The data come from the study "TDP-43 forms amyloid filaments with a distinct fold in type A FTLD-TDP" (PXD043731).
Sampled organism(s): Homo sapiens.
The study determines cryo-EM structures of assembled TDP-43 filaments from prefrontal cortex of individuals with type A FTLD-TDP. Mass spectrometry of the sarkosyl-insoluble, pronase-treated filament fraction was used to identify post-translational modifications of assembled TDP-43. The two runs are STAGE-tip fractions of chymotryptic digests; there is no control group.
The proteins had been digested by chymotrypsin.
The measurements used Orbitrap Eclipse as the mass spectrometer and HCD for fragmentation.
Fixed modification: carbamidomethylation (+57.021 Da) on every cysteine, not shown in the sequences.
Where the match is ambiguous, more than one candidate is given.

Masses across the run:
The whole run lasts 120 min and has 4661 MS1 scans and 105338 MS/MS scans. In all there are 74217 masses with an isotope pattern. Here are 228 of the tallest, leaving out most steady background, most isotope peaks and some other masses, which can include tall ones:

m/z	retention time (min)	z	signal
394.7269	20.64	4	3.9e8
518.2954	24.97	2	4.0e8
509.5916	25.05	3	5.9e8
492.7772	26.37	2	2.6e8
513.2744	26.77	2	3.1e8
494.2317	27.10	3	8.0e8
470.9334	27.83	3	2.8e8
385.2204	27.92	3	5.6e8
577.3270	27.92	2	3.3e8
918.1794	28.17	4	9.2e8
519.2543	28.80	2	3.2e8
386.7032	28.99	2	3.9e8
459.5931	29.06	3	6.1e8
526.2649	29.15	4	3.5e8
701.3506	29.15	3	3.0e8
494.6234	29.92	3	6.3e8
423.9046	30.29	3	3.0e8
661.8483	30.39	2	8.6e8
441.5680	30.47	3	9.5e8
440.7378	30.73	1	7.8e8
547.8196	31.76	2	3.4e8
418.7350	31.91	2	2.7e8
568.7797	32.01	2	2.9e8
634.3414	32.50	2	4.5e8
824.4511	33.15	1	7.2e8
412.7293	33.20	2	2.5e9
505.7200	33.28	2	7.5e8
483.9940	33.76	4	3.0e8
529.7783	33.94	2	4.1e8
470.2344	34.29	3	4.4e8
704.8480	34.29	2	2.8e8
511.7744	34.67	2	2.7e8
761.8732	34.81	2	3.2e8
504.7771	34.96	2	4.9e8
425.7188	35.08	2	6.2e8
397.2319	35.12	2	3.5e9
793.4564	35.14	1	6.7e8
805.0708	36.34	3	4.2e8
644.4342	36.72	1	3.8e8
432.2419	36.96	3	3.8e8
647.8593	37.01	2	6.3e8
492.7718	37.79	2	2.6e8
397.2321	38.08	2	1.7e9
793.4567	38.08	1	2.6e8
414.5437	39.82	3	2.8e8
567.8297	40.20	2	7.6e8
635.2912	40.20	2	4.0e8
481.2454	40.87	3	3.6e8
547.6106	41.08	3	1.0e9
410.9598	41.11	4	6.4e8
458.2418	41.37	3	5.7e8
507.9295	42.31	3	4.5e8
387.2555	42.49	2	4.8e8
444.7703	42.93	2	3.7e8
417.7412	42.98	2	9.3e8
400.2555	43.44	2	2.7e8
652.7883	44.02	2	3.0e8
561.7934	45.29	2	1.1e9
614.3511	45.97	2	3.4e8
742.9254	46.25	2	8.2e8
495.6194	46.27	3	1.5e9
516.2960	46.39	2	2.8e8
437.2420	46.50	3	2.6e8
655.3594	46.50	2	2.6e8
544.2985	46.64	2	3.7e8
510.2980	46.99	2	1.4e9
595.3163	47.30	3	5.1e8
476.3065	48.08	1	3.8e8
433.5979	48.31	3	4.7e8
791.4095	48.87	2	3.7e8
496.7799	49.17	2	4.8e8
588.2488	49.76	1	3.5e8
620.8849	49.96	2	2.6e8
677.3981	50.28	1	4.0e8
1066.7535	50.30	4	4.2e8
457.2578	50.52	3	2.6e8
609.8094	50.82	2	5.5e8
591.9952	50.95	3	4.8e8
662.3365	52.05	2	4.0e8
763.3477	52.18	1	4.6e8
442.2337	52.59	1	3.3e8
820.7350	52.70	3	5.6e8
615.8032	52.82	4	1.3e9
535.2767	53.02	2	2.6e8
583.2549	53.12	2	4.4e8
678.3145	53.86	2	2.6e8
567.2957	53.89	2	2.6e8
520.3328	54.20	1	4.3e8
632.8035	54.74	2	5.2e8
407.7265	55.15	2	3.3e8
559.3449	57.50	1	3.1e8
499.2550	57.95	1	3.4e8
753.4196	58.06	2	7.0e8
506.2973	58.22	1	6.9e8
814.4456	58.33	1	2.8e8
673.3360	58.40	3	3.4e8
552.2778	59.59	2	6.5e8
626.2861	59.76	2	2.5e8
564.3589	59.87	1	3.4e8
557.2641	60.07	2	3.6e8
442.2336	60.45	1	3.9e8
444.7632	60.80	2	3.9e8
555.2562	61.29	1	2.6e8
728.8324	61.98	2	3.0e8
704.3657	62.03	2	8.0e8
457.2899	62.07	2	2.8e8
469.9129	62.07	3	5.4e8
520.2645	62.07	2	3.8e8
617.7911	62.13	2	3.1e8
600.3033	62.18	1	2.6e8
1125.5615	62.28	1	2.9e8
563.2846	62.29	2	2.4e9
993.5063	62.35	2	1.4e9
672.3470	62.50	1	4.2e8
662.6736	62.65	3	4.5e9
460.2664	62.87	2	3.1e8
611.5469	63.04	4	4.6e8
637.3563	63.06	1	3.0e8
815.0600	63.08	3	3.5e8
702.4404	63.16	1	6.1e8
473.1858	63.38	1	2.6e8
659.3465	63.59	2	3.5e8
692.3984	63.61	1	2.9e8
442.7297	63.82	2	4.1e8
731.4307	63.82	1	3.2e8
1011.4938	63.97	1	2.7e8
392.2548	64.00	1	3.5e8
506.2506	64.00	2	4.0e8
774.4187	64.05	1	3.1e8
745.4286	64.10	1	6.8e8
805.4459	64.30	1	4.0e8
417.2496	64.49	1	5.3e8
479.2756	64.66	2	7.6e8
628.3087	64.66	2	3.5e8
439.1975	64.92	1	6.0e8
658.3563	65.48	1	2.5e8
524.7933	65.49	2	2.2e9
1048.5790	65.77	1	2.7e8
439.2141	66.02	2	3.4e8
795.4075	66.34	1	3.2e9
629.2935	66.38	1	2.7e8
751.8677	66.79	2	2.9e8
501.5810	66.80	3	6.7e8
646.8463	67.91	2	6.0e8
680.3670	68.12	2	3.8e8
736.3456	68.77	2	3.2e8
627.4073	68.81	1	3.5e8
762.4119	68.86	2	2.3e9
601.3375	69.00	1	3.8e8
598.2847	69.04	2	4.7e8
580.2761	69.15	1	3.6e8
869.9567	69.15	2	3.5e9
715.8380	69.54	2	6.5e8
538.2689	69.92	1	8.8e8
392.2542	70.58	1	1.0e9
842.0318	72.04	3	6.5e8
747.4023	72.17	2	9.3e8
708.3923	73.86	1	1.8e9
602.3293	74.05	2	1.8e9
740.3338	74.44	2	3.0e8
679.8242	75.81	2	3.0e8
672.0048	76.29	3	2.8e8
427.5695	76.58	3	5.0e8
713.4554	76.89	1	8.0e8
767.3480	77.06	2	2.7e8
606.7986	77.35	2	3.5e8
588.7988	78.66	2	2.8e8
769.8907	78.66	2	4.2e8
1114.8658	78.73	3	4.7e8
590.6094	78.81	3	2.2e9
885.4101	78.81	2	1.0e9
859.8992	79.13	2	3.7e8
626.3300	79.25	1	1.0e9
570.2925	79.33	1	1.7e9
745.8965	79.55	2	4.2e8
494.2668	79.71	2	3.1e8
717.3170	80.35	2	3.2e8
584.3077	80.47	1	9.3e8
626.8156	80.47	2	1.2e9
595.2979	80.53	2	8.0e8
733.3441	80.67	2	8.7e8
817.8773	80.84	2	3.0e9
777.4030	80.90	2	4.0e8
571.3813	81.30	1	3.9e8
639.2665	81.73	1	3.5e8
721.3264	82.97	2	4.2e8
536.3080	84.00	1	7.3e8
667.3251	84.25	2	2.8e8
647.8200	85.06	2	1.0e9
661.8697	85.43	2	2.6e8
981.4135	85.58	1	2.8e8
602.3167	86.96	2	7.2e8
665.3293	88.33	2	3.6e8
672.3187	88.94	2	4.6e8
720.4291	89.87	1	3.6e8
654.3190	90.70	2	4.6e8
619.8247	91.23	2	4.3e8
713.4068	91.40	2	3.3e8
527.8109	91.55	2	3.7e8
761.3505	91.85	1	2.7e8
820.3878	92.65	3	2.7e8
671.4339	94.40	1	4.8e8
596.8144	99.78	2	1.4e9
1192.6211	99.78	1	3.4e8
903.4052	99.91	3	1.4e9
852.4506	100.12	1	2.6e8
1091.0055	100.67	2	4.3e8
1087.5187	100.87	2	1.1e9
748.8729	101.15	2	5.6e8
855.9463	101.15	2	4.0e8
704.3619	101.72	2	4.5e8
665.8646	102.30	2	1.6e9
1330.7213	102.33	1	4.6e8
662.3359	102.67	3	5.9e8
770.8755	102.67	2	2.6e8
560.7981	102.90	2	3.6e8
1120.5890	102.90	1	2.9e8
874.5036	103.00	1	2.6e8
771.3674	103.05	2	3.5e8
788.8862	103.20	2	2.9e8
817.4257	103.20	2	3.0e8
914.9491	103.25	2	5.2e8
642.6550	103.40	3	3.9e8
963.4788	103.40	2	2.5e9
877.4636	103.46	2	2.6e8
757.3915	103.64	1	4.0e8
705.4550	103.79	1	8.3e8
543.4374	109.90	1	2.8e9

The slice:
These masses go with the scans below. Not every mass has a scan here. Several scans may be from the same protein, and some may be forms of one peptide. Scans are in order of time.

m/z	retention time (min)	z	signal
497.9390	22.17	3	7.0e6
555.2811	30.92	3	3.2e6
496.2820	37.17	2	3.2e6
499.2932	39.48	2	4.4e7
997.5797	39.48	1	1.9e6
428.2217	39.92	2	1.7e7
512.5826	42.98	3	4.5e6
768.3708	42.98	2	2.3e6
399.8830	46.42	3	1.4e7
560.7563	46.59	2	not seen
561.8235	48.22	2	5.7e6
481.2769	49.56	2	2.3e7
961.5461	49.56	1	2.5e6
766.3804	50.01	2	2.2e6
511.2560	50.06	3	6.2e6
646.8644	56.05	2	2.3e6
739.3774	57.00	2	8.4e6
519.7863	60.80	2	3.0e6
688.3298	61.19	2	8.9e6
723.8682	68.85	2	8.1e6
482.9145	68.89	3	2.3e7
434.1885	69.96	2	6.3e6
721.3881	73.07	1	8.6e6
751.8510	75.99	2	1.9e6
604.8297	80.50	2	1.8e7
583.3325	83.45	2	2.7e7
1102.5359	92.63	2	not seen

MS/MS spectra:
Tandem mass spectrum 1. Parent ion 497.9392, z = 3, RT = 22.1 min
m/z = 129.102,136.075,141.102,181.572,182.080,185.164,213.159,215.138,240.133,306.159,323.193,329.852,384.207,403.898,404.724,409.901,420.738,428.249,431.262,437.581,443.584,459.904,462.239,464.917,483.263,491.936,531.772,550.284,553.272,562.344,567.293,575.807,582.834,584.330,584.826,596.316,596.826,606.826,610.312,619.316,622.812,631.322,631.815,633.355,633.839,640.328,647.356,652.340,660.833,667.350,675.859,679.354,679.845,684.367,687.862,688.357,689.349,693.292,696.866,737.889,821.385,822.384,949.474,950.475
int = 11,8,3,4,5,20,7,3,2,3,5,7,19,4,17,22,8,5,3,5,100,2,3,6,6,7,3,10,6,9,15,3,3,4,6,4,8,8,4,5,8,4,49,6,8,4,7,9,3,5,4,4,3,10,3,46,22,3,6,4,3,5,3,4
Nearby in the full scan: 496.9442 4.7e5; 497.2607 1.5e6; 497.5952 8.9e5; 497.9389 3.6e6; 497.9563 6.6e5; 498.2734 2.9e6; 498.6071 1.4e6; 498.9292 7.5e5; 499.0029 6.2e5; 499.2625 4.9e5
Peaks accounted for: 136.08 [imm. Y], 182.08 [y1], 185.16 [a2], 213.16 [b2], 384.21 [y10(3+)], 404.72 [y7(2+)], 420.74 [b7(2+)], 462.24 [y8(2+)], 464.92 [y12(3+)], 491.94 [prec-H2O(3+)], 531.77 [y9-NH3(2+)], 553.27 [y5], 567.29 [y10-NH3(2+)], 575.81 [y10(2+)], 596.83 [b11-NH3(2+)], 631.32 [y11-H2O(2+)], 631.82 [y11-NH3(2+)], 640.33 [y11(2+)], 647.36 [b12-NH3(2+)], 652.34 [y6], 684.37 [b6], 687.86 [y12-H2O(2+)], 688.36 [y12-NH3(2+)], 696.87 [y12(2+)]
Match: VLEARDRVGGRTY
Confidence: very high, 99%
Runners-up: none
Source protein: Amine oxidase [flavin-containing] B (MAOB, P27338) (or a close relative)

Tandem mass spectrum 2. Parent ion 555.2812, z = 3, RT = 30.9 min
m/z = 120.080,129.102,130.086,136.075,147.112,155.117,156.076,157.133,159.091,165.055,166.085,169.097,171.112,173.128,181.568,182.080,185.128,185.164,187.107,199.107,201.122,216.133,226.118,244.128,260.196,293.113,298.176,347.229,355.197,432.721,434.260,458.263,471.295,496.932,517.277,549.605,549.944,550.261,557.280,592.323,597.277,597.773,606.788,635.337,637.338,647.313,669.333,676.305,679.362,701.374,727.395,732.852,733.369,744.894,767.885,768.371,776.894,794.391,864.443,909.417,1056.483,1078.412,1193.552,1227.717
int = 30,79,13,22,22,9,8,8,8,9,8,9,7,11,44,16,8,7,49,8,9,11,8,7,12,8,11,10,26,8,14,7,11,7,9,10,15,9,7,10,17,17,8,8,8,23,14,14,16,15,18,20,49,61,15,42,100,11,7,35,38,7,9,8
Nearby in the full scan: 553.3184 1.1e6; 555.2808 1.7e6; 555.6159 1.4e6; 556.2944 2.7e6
Peaks accounted for: 120.08 [imm. F], 129.10 [y1-H2O], 130.09 [y1-NH3], 147.11 [y1], 260.20 [y2], 347.23 [y3], 434.26 [y4], 471.30 [b5], 549.61 [prec-NH3(3+)], 549.94 [prec-NH3(3+)+i], 592.32 [y6], 597.28 [y11(2+)], 606.79 [b12-H2O(2+)], 676.31 [y13(2+)], 679.36 [y7], 732.85 [y14(2+)], 768.37 [y15(2+)], 794.39 [y8], 909.42 [y9], 1056.48 [y10], 1193.55 [y11]
Match: KAISAHFDDSSASSLK
Confidence: very high, 99%
Runners-up: none
Source protein: Core histone macro-H2A.2 (MACROH2A2, Q9P0M6)

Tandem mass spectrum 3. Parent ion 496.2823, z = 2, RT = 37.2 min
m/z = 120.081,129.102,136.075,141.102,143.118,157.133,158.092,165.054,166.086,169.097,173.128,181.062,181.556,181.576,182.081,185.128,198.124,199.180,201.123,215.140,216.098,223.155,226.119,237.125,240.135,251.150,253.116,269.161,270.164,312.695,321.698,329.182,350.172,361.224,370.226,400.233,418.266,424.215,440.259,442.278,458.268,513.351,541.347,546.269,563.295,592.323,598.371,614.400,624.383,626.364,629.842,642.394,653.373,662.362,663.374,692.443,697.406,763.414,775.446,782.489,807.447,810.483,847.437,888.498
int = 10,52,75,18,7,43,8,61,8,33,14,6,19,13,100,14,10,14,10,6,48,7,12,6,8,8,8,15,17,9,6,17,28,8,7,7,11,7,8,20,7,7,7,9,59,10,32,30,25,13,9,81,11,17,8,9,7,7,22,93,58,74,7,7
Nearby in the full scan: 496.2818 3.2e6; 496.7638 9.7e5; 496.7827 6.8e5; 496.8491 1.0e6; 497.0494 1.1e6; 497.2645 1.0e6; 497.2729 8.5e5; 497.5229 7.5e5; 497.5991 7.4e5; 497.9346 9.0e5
Peaks accounted for: 136.08 [imm. Y], 141.10 [int PA-CO], 157.13 [a2], 169.10 [int PA], 173.13 [int VT-CO], 182.08 [y1], 185.13 [b2], 201.12 [int VT], 215.14 [int IT], 253.12 [y2], 312.70 [b6-H2O(2+)], 321.70 [b6(2+)], 350.17 [y3], 361.22 [b7-H2O(2+)], 370.23 [b7(2+)], 442.28 [b4], 513.35 [a5], 541.35 [b5], 614.40 [a6], 624.38 [b6-H2O], 642.39 [b6], 782.49 [a8], 810.48 [b8]
Match: AITRVTPAY
Confidence: very high, 99%
Runners-up: none
Source protein: Autophagy-related protein 13 (ATG13, O75143)

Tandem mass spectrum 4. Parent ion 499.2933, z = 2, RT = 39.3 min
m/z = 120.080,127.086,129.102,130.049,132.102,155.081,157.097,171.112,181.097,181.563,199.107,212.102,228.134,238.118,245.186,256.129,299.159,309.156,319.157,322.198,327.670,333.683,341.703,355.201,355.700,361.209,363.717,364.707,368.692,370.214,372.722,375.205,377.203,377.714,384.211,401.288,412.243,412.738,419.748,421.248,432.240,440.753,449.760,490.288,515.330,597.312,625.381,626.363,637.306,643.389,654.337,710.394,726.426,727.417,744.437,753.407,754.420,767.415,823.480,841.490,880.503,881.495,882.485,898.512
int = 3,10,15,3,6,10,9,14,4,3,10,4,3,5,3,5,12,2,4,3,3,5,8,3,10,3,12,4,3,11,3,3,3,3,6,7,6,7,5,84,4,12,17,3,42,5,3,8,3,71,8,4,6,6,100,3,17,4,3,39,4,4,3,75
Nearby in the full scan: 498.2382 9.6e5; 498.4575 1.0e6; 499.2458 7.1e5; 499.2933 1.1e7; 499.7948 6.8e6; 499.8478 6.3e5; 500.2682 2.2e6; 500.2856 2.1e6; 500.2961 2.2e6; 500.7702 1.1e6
Peaks accounted for: 127.09 [int GP-CO], 129.10 [a2], 132.10 [y1], 155.08 [int GP], 157.10 [b2], 171.11 [int PT-CO], 181.10 [int PT-H2O], 199.11 [int PT], 238.12 [int GPT-H2O], 245.19 [y2], 256.13 [int GPT], 322.20 [y5(2+)], 355.20 [b4], 363.72 [y6-H2O(2+)], 368.69 [b7-NH3(2+)], 372.72 [y6(2+)], 377.20 [b7(2+)], 401.29 [y3], 412.24 [y7-H2O(2+)], 412.74 [y7-NH3(2+)], 421.25 [y7(2+)], 440.75 [y8-H2O(2+)], 449.76 [y8(2+)], 490.29 [prec-H2O(2+)], 515.33 [y4], 597.31 [int PTQNR], 626.36 [y5-NH3], 643.39 [y5], 710.39 [int PTQNRI], 726.43 [y6-H2O], 727.42 [y6-NH3], 744.44 [y6], 753.41 [b7], 823.48 [y7-H2O], 841.49 [y7], 880.50 [y8-H2O], 898.51 [y8]
Match: VGPTQNRIL
Confidence: very high, 99%
Runners-up: none
Source protein: Amine oxidase [flavin-containing] B (MAOB, P27338) (or a close relative)

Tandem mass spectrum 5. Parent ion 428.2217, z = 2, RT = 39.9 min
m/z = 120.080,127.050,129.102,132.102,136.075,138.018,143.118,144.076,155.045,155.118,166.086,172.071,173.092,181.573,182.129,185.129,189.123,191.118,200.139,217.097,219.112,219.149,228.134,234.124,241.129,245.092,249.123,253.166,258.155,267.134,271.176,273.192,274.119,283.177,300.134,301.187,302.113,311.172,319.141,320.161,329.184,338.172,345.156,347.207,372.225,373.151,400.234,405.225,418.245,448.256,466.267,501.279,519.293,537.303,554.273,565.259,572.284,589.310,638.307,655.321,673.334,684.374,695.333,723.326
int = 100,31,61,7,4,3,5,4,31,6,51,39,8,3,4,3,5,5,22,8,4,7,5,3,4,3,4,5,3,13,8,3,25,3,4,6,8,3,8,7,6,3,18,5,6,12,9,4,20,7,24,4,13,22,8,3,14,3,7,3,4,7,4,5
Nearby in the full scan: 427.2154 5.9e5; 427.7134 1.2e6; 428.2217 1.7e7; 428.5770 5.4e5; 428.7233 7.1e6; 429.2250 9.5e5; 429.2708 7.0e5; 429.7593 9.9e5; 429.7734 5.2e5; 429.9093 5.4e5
Peaks accounted for: 120.08 [imm. F], 144.08 [a2], 155.05 [b2-NH3], 166.09 [y1], 172.07 [b2], 173.09 [int AT], 191.12 [int FA-CO], 200.14 [int AK], 219.11 [int FA], 249.12 [y2-H2O], 267.13 [y2], 271.18 [int AKA], 283.18 [int KAT-H2O], 301.19 [int KAT], 302.11 [b3-NH3], 319.14 [b3], 320.16 [y3-H2O], 338.17 [y3], 347.21 [int FAK], 372.23 [int AKAT], 373.15 [b4-NH3], 418.25 [int FAKA], 448.26 [y4-H2O], 466.27 [y4], 519.29 [y5-H2O], 537.30 [y5], 572.28 [b6-NH3], 589.31 [b6], 673.33 [b7-NH3], 684.37 [y6]
Match: GNFAKATF
Confidence: very high, 99%
Runners-up: none
Source protein: Small ribosomal subunit protein uS5 (RPS2, P15880)

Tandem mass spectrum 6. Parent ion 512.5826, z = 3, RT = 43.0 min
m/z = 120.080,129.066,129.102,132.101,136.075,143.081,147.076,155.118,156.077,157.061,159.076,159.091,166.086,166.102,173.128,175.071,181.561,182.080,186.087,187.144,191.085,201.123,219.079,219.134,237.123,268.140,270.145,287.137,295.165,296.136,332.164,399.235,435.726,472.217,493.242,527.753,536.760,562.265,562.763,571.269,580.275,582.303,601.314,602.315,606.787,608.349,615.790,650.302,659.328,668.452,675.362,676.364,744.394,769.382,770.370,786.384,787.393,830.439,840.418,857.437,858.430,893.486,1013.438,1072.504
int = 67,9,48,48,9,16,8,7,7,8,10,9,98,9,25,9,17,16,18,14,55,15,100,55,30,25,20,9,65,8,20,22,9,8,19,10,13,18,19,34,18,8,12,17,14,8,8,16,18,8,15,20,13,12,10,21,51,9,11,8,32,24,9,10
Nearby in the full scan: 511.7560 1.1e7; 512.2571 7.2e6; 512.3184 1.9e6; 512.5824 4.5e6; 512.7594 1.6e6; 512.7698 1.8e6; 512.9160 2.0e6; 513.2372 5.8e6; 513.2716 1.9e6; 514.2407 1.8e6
Peaks accounted for: 120.08 [imm. F], 132.10 [y1], 201.12 [y2-H2O], 219.13 [y2], 296.14 [int SAH], 435.73 [b8(2+)], 493.24 [b9(2+)], 527.75 [b10-H2O(2+)], 536.76 [b10(2+)], 571.27 [b11-H2O(2+)], 580.28 [b11(2+)], 606.79 [b12-H2O(2+)], 608.35 [b6], 615.79 [b12(2+)], 650.30 [b13-H2O(2+)], 1072.50 [b10]
Match: KAISAHFDDSSASSL
Confidence: very high, 99%
Runners-up: none
Source protein: Core histone macro-H2A.2 (MACROH2A2, Q9P0M6)

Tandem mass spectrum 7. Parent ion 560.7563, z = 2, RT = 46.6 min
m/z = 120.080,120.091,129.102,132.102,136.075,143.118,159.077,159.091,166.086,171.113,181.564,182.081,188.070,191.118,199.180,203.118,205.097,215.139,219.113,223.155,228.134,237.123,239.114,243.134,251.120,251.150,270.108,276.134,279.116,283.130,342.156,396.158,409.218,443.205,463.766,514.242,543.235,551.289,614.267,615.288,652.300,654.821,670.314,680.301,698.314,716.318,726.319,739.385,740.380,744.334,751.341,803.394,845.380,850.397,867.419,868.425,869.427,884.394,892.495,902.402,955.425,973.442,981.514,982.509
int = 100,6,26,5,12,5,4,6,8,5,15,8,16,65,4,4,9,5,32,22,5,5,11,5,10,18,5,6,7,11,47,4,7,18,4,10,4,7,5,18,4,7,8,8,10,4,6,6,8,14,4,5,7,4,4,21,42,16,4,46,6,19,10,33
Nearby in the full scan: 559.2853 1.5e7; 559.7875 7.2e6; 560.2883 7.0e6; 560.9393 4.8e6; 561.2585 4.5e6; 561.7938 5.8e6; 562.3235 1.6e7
Peaks accounted for: 120.08 [imm. F], 159.08 [int GT], 159.09 [imm. W], 191.12 [a2], 205.10 [y1], 219.11 [b2], 239.11 [int TH], 276.13 [b3], 342.16 [y2], 443.21 [y3], 514.24 [y4], 615.29 [y5], 726.32 [y6-H2O], 744.33 [y6], 845.38 [y7], 884.39 [y8-H2O], 902.40 [y8], 955.43 [y9-H2O], 973.44 [y9]
Match: FAGTETATHW
Confidence: very high, 99%
Runners-up: none
Source protein: Amine oxidase [flavin-containing] B (MAOB, P27338)

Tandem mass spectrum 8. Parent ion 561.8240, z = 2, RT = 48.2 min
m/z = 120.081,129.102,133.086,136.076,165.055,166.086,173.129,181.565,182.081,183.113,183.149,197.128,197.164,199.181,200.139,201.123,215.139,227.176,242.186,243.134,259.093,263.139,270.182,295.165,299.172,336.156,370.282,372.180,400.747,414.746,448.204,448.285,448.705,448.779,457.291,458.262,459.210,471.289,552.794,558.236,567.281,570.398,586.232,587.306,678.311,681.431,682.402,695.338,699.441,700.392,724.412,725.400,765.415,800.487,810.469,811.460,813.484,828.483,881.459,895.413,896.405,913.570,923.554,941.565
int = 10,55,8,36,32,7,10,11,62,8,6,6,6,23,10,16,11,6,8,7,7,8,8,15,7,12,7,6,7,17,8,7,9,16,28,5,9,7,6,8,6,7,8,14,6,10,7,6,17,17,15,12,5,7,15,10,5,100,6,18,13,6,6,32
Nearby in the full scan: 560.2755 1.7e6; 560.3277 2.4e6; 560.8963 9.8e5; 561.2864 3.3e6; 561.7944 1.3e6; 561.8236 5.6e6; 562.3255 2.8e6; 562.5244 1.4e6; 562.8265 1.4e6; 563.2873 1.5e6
Peaks accounted for: 136.08 [imm. Y], 173.13 [int SL-CO], 182.08 [y1], 183.11 [int SL-H2O], 201.12 [int SL], 215.14 [int LE-CO], 242.19 [b2], 243.13 [int LE], 259.09 [int EE], 295.17 [y2], 370.28 [b3], 414.75 [b7(2+)], 458.26 [int KSLE], 459.21 [int SLEE], 471.29 [b8(2+)], 570.40 [b5], 681.43 [b6-H2O], 699.44 [b6], 800.49 [a7], 810.47 [b7-H2O], 811.46 [b7-NH3], 828.48 [b7], 881.46 [y7], 913.57 [a8], 923.55 [b8-H2O], 941.57 [b8]
Match: KIKSLEEIY
Confidence: very high, 99%
Runners-up: none
Source protein: Small ribosomal subunit protein uS5 (RPS2, P15880)

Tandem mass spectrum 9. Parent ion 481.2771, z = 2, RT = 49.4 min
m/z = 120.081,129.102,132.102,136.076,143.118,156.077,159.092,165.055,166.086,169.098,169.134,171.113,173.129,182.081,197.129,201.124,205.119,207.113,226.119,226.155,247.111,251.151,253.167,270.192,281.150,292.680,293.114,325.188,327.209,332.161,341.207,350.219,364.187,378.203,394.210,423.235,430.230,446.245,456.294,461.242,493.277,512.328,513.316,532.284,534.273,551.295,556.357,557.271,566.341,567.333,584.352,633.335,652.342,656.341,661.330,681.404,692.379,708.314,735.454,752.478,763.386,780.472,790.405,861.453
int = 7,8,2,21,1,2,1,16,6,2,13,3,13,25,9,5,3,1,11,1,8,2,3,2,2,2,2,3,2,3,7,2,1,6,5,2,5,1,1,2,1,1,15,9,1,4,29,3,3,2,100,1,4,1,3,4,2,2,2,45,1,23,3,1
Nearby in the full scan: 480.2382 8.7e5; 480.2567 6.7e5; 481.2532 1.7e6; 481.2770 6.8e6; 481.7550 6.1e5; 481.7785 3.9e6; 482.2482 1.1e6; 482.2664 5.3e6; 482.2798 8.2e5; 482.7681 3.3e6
Peaks accounted for: 136.08 [imm. Y], 169.10 [int AP], 169.13 [int PV-CO], 173.13 [int IS-CO], 182.08 [y1], 197.13 [int PV], 201.12 [int IS], 226.12 [int GAP], 253.17 [b2-NH3], 270.19 [b2], 281.15 [y2], 292.68 [b6(2+)], 325.19 [int VGAP], 341.21 [b7(2+)], 378.20 [y3], 456.29 [b4], 513.32 [b5], 556.36 [a6], 566.34 [b6-H2O], 584.35 [b6], 681.40 [b7], 752.48 [a8], 780.47 [b8]
Match: RISVGAPVY
Confidence: very high, 99%
Runners-up: none
Source protein: Core histone macro-H2A.2 (MACROH2A2, Q9P0M6)

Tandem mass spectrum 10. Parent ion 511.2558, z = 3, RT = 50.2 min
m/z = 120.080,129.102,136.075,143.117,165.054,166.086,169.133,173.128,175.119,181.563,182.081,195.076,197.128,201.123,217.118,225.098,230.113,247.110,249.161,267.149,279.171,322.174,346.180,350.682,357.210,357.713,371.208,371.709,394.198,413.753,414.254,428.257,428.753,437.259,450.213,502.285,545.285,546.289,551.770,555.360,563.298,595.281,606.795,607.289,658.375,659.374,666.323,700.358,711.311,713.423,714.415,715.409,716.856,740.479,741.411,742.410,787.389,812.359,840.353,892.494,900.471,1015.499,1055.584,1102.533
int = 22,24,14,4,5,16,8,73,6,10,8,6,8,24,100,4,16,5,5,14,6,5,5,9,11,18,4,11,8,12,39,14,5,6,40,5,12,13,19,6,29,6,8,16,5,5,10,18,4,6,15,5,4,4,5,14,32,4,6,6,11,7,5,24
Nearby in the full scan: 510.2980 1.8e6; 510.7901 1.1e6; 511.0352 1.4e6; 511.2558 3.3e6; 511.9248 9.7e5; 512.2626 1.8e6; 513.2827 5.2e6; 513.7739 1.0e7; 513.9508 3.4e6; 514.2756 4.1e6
Peaks accounted for: 173.13 [a2], 175.12 [y1], 201.12 [b2], 350.68 [y6(2+)], 394.20 [y7(2+)], 450.21 [y4], 545.29 [y5-H2O], 551.77 [y10(2+)], 563.30 [y5], 606.80 [y11-H2O(2+)], 607.29 [y11-NH3(2+)], 666.32 [y12(2+)], 700.36 [y6], 787.39 [y7], 900.47 [y8], 1015.50 [y9], 1102.53 [y10]
Match: SLTQSDISHIGSMR
Confidence: very high, 99%
Runners-up: none
Source protein: Core histone macro-H2A.2 (MACROH2A2, Q9P0M6)

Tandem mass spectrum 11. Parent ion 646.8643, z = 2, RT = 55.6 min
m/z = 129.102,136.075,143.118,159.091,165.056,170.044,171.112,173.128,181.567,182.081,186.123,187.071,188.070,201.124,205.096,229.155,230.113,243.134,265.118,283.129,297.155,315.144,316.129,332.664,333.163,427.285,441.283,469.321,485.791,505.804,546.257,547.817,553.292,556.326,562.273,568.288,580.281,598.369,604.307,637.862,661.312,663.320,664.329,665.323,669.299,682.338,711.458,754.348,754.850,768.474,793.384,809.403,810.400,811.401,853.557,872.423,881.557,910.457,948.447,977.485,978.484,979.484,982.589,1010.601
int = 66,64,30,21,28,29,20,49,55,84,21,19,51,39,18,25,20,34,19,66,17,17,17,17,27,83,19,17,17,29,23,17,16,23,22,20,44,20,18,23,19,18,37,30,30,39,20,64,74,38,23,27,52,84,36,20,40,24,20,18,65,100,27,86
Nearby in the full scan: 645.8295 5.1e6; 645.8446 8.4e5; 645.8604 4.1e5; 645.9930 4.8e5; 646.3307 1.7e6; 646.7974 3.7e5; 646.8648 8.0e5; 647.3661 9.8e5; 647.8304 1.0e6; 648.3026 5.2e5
Peaks accounted for: 136.08 [imm. Y], 182.08 [y1], 265.12 [y2-H2O], 283.13 [y2], 441.28 [b8(2+)], 469.32 [b4], 505.80 [b9(2+)], 547.82 [b10-NH3(2+)], 556.33 [b10(2+)], 598.37 [b5], 637.86 [prec-H2O(2+)], 711.46 [b6], 768.47 [b7], 853.56 [a8], 881.56 [b8], 1010.60 [b9]
Match: RLAKELGLETY
Confidence: very high, 99%
Runners-up: none
Source protein: Amine oxidase [flavin-containing] B (MAOB, P27338)

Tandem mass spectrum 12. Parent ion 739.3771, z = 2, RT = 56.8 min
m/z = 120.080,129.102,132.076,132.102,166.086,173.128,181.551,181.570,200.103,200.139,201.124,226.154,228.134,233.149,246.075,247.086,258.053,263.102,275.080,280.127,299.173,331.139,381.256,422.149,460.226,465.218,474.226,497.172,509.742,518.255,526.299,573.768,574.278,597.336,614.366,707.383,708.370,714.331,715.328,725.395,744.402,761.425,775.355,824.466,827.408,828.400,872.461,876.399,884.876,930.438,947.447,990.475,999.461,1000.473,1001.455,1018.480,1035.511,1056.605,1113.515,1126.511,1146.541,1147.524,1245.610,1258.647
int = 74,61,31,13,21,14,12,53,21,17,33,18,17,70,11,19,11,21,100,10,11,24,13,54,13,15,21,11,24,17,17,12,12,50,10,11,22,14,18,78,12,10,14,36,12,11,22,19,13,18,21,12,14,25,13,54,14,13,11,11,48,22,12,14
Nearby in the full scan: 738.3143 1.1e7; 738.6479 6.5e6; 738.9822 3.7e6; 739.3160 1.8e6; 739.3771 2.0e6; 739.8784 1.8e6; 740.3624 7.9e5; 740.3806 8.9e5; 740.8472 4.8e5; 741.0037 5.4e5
Peaks accounted for: 120.08 [imm. F], 132.10 [y1], 173.13 [int VT-CO], 200.10 [int AQ], 200.14 [int QV-CO], 201.12 [int VT], 226.15 [int PK], 228.13 [int QV], 233.15 [y2], 247.09 [a2], 258.05 [b2-NH3], 275.08 [b2], 299.17 [int AQV], 422.15 [b3], 465.22 [b8-H2O(2+)], 474.23 [b8(2+)], 509.74 [b9(2+)], 526.30 [int PKQTA], 573.77 [b10(2+)], 597.34 [int PKQTAA], 775.36 [b6], 876.40 [b7], 947.45 [b8], 1000.47 [b9-H2O], 1001.46 [b9-NH3], 1018.48 [b9], 1056.61 [y10], 1146.54 [b10], 1245.61 [b11]
Match: NCFPKQTAAQVTL
Confidence: very high, 99%
Runners-up: none
Source protein: Core histone macro-H2A.2 (MACROH2A2, Q9P0M6)

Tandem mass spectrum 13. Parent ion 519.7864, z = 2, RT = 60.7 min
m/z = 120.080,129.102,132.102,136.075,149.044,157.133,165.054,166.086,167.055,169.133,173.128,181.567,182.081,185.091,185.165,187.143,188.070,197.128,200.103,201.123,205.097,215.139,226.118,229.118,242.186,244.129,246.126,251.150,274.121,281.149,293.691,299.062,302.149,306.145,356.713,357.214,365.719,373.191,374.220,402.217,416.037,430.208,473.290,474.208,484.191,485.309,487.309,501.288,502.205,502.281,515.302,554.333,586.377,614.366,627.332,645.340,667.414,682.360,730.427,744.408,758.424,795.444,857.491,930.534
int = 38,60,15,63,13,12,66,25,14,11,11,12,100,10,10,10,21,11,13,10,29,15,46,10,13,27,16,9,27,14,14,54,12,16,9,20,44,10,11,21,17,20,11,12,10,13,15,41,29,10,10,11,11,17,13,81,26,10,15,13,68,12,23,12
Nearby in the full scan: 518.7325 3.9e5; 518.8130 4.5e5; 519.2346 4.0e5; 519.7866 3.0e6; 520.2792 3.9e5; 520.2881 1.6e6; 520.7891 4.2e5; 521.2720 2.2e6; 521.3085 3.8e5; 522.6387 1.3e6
Peaks accounted for: 136.08 [imm. Y], 182.08 [y1], 226.12 [b3-H2O], 244.13 [b3], 281.15 [y2], 357.21 [b4], 373.19 [int CIV], 402.22 [int IKC], 485.31 [b5], 501.29 [int VIKC], 515.30 [int IKCI], 627.33 [b6-H2O], 645.34 [b6], 682.36 [y5], 730.43 [a7], 758.42 [b7], 795.44 [y6], 857.49 [b8]
Match: GSVIKCIVY
Confidence: very high, 99%
Runners-up: none
Source protein: Amine oxidase [flavin-containing] B (MAOB, P27338)

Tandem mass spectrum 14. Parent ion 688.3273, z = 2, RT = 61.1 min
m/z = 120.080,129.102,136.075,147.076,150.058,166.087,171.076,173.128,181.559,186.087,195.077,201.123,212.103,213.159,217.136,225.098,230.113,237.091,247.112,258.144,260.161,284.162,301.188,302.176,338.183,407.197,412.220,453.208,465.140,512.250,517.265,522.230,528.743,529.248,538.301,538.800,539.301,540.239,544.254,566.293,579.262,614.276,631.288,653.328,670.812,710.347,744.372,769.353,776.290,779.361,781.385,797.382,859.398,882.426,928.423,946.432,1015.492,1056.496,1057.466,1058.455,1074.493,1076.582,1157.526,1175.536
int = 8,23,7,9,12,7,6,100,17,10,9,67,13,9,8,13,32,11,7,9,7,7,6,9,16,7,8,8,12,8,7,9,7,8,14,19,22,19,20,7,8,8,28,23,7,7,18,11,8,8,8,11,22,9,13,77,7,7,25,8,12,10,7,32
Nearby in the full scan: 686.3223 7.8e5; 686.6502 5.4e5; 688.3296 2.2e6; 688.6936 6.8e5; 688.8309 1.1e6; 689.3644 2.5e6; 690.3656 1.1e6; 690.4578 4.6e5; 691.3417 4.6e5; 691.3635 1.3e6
Compared with scan 10, the neutral mass is about 156.11 Da lighter. The peaks in common include scan 10's b2. Shifted by that mass: scan 10's y5 to 407.20 (y4 here), y6 to 544.25 (y5 here), y7 to 631.29 (y6 here), y8 to 744.37 (y7 here), y9 to 859.40 (y8 here).
Peaks accounted for: 150.06 [y1], 173.13 [a2], 201.12 [b2], 212.10 [int TQ-H2O], 225.10 [int SH], 230.11 [int TQ], 237.09 [y2], 258.14 [int IGS], 284.16 [b3-H2O], 302.18 [b3], 338.18 [int ISH], 407.20 [y4], 412.22 [b4-H2O], 453.21 [int DISH], 517.27 [b5], 528.74 [y10-H2O(2+)], 529.25 [y10-H2O(2+)+i], 544.25 [y5], 579.26 [y11-H2O(2+)], 614.28 [b6-H2O], 631.29 [y6], 744.37 [y7], 859.40 [y8], 928.42 [y9-H2O], 946.43 [y9], 1057.47 [y10-NH3], 1074.49 [y10], 1157.53 [y11-H2O], 1175.54 [y11]
Match: SLTQSDISHIGSM
Confidence: very high, 99%
Runners-up: none
Source protein: Core histone macro-H2A.2 (MACROH2A2, Q9P0M6)

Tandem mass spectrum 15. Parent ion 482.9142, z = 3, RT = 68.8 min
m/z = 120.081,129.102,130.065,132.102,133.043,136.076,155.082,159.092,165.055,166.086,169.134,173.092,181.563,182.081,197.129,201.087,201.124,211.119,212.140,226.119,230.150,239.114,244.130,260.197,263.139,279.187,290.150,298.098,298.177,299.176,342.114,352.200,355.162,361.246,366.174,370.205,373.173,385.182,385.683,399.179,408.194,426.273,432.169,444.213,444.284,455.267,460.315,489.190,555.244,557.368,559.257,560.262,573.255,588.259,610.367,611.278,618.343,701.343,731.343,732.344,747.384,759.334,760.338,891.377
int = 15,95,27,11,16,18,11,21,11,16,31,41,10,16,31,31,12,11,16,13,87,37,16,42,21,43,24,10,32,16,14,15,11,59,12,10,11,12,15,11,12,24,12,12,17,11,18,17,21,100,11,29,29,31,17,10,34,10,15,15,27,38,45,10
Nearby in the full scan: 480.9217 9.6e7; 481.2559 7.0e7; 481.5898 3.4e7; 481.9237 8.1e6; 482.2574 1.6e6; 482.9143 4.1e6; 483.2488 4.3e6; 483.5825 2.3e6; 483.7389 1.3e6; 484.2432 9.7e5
Peaks accounted for: 132.10 [y1], 159.09 [imm. W], 173.09 [a2], 201.09 [b2], 260.20 [y2], 279.19 [y5(2+)], 298.18 [int PVT], 355.16 [int EDK-H2O], 361.25 [y3], 373.17 [int EDK], 426.27 [int PVTK], 444.21 [b4], 460.32 [y4], 555.24 [b5-H2O], 557.37 [y5], 559.26 [int DKEW], 573.26 [b5], 731.34 [a6], 759.33 [b6]
Match: AEDKEWMPVTKL
Confidence: very high, 99%
Runners-up: none
Source protein: Small ribosomal subunit protein uS5 (RPS2, P15880)

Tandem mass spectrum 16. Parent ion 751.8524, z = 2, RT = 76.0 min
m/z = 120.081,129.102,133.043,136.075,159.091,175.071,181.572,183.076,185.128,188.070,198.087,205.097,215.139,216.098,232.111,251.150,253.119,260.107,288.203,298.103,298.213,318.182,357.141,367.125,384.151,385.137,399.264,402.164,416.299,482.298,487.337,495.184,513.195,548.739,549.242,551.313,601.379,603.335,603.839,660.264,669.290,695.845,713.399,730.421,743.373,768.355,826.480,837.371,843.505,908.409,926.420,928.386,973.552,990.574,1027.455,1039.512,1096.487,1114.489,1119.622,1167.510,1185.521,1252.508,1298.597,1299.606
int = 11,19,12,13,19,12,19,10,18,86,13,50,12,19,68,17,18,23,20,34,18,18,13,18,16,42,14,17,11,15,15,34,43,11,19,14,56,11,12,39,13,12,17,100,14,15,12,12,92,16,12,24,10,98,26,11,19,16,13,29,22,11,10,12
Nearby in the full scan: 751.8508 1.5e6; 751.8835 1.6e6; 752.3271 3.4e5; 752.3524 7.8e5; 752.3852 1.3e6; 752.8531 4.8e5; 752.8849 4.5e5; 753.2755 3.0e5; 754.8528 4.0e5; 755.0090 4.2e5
Peaks accounted for: 133.04 [a1], 159.09 [imm. W], 205.10 [y1], 232.11 [a2], 260.11 [b2], 318.18 [y2], 548.74 [b10-H2O(2+)], 928.39 [b8], 1027.46 [b9], 1096.49 [b10-H2O], 1114.49 [b10], 1167.51 [b11-H2O], 1185.52 [b11], 1298.60 [b12], 1299.61 [b12+i]
Match: CVTAETHEVSALW
Confidence: very high, 99%
Runners-up: none
Source protein: Amine oxidase [flavin-containing] B (MAOB, P27338)

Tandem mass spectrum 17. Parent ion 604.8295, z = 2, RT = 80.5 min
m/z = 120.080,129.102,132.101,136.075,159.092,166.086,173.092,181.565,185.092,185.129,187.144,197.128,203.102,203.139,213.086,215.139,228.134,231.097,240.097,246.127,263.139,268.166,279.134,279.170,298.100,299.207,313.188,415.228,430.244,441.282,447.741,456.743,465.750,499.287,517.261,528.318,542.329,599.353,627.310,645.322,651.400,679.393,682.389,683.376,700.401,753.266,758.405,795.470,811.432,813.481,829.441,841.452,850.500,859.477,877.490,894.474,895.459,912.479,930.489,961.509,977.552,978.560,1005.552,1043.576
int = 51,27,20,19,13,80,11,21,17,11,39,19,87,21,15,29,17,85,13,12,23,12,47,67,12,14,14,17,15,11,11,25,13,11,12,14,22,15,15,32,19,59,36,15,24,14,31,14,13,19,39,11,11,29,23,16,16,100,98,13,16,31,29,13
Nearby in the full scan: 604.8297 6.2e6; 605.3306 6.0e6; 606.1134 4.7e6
Peaks accounted for: 120.08 [imm. F], 166.09 [y1], 173.09 [int AT], 185.13 [int LA], 187.14 [int TL-CO], 197.13 [int TL-H2O], 203.10 [a2], 213.09 [b2-H2O], 215.14 [int TL], 231.10 [b2], 279.17 [y2], 313.19 [int QLA], 415.23 [b8(2+)], 441.28 [int AKQL], 456.74 [b9-H2O(2+)], 465.75 [b9(2+)], 517.26 [b5], 627.31 [b6-H2O], 645.32 [b6], 758.41 [b7], 811.43 [b8-H2O], 829.44 [b8], 912.48 [b9-H2O], 930.49 [b9], 978.56 [y9], 1043.58 [b10]
Match: TESAKQLATLF
Confidence: very high, 99%
Runners-up: none
Source protein: Amine oxidase [flavin-containing] B (MAOB, P27338)

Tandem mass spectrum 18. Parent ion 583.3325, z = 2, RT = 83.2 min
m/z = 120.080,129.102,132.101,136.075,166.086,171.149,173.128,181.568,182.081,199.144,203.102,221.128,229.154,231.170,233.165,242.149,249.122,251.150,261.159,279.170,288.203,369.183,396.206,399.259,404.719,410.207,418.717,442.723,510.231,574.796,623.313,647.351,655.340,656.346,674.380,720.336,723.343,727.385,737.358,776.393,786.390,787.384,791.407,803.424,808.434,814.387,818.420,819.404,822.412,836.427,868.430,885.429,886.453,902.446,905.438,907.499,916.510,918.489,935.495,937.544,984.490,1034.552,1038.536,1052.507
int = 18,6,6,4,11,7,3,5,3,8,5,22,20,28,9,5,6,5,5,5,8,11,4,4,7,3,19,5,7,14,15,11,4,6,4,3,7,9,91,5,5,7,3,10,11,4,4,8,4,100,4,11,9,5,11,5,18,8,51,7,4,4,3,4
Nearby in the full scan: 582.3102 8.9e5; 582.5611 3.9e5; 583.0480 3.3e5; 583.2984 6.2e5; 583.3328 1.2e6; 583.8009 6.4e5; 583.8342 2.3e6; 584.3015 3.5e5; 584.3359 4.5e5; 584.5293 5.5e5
Peaks accounted for: 132.10 [y1], 171.15 [int VV-CO], 199.14 [int VV], 231.17 [y2], 251.15 [b2], 369.18 [b7(2+)], 410.21 [b8-NH3(2+)], 418.72 [b8(2+)], 510.23 [b5], 623.31 [b6], 720.34 [b7-NH3], 737.36 [b7], 808.43 [a8], 818.42 [b8-H2O], 819.40 [b8-NH3], 836.43 [b8], 907.50 [a9], 935.50 [b9]
Match: LHDSGLNVVVL
Confidence: very high, 99%
Runners-up: none
Source protein: Amine oxidase [flavin-containing] B (MAOB, P27338)

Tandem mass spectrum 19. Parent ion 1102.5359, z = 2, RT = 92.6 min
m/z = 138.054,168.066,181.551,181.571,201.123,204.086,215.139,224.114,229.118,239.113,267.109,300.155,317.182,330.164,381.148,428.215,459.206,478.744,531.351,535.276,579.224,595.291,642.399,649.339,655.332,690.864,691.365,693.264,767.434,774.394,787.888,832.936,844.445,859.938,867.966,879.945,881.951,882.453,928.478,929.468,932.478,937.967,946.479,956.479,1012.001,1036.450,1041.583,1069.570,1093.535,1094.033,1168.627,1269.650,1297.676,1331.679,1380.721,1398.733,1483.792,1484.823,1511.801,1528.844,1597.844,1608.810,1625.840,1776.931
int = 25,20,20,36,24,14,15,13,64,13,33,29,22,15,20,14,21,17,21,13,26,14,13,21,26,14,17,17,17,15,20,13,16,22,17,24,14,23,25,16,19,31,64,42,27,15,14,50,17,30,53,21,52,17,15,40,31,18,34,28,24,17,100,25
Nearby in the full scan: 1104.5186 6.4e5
Peaks accounted for: 201.12 [a2], 215.14 [int TL], 229.12 [b2], 239.11 [int HE-CO], 267.11 [int HE], 330.16 [int VET], 381.15 [int NHE], 535.28 [b9(2+)], 579.22 [y4], 649.34 [b11(2+)], 690.86 [b12-H2O(2+)], 691.37 [b12-H2O(2+)+i], 693.26 [y5], 881.95 [b15(2+)], 882.45 [b15(2+)+i], 928.48 [a8], 937.97 [b16-NH3(2+)], 946.48 [b16(2+)], 956.48 [b8], 1012.00 [b17(2+)], 1036.45 [y8], 1069.57 [b9], 1093.54 [prec-H2O(2+)], 1094.03 [prec-NH3(2+)], 1168.63 [b10], 1297.68 [b11], 1380.72 [b12-H2O], 1398.73 [b12], 1511.80 [b13], 1597.84 [a14], 1608.81 [b14-NH3], 1625.84 [b14]
Match: IDQTRENVLVETLNHEMY
Confidence: very high, 99%
Runners-up: none
Source protein: Amine oxidase [flavin-containing] B (MAOB, P27338)

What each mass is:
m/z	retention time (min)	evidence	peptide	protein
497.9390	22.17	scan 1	VLEARDRVGGRTY	MAOB (or a close relative)
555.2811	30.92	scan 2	KAISAHFDDSSASSLK	MACROH2A2
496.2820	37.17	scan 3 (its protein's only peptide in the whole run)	AITRVTPAY	ATG13 (rests on one peptide)
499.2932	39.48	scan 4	VGPTQNRIL	MAOB (or a close relative)
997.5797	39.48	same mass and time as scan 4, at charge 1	VGPTQNRIL	MAOB (or a close relative)
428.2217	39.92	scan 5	GNFAKATF	RPS2
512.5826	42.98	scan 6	KAISAHFDDSSASSL	MACROH2A2
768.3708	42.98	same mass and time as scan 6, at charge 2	KAISAHFDDSSASSL	MACROH2A2
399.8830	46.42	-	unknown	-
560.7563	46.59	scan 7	FAGTETATHW	MAOB
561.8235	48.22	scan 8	KIKSLEEIY	RPS2
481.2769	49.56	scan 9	RISVGAPVY	MACROH2A2
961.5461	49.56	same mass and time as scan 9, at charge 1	RISVGAPVY	MACROH2A2
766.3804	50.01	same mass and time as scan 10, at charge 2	SLTQSDISHIGSMR	MACROH2A2
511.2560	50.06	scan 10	SLTQSDISHIGSMR	MACROH2A2
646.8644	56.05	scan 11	RLAKELGLETY	MAOB
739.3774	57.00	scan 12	NCFPKQTAAQVTL	MACROH2A2
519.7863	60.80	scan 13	GSVIKCIVY	MAOB
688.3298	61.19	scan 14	SLTQSDISHIGSM	MACROH2A2
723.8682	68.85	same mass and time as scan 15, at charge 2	AEDKEWMPVTKL	RPS2
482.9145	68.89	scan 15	AEDKEWMPVTKL	RPS2
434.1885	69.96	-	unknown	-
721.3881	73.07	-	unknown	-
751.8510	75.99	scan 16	CVTAETHEVSALW	MAOB
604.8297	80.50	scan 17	TESAKQLATLF	MAOB
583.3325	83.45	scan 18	LHDSGLNVVVL	MAOB
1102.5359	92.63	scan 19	IDQTRENVLVETLNHEMY	MAOB

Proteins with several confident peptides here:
- Scans 1, 4, 7, 11, 13, 16, 17, 18 and 19: 9 peptides of Amine oxidase [flavin-containing] B (MAOB, P27338). These scans cover residues 23-44, 61-80, 158-168, 172-184, 238-255, 292-300 and 423-432 of its 520 residues. 2 of the peptides could also come from a close relative.
- Scans 2, 6, 9, 10, 12 and 14: 6 peptides of Core histone macro-H2A.2 (MACROH2A2, Q9P0M6). These scans cover residues 40-48, 198-211 and 319-347 of its 372 residues.
- Scans 5, 8 and 15: 3 peptides of Small ribosomal subunit protein uS5 (RPS2, P15880). These scans cover residues 55-66, 74-82 and 234-241 of its 293 residues.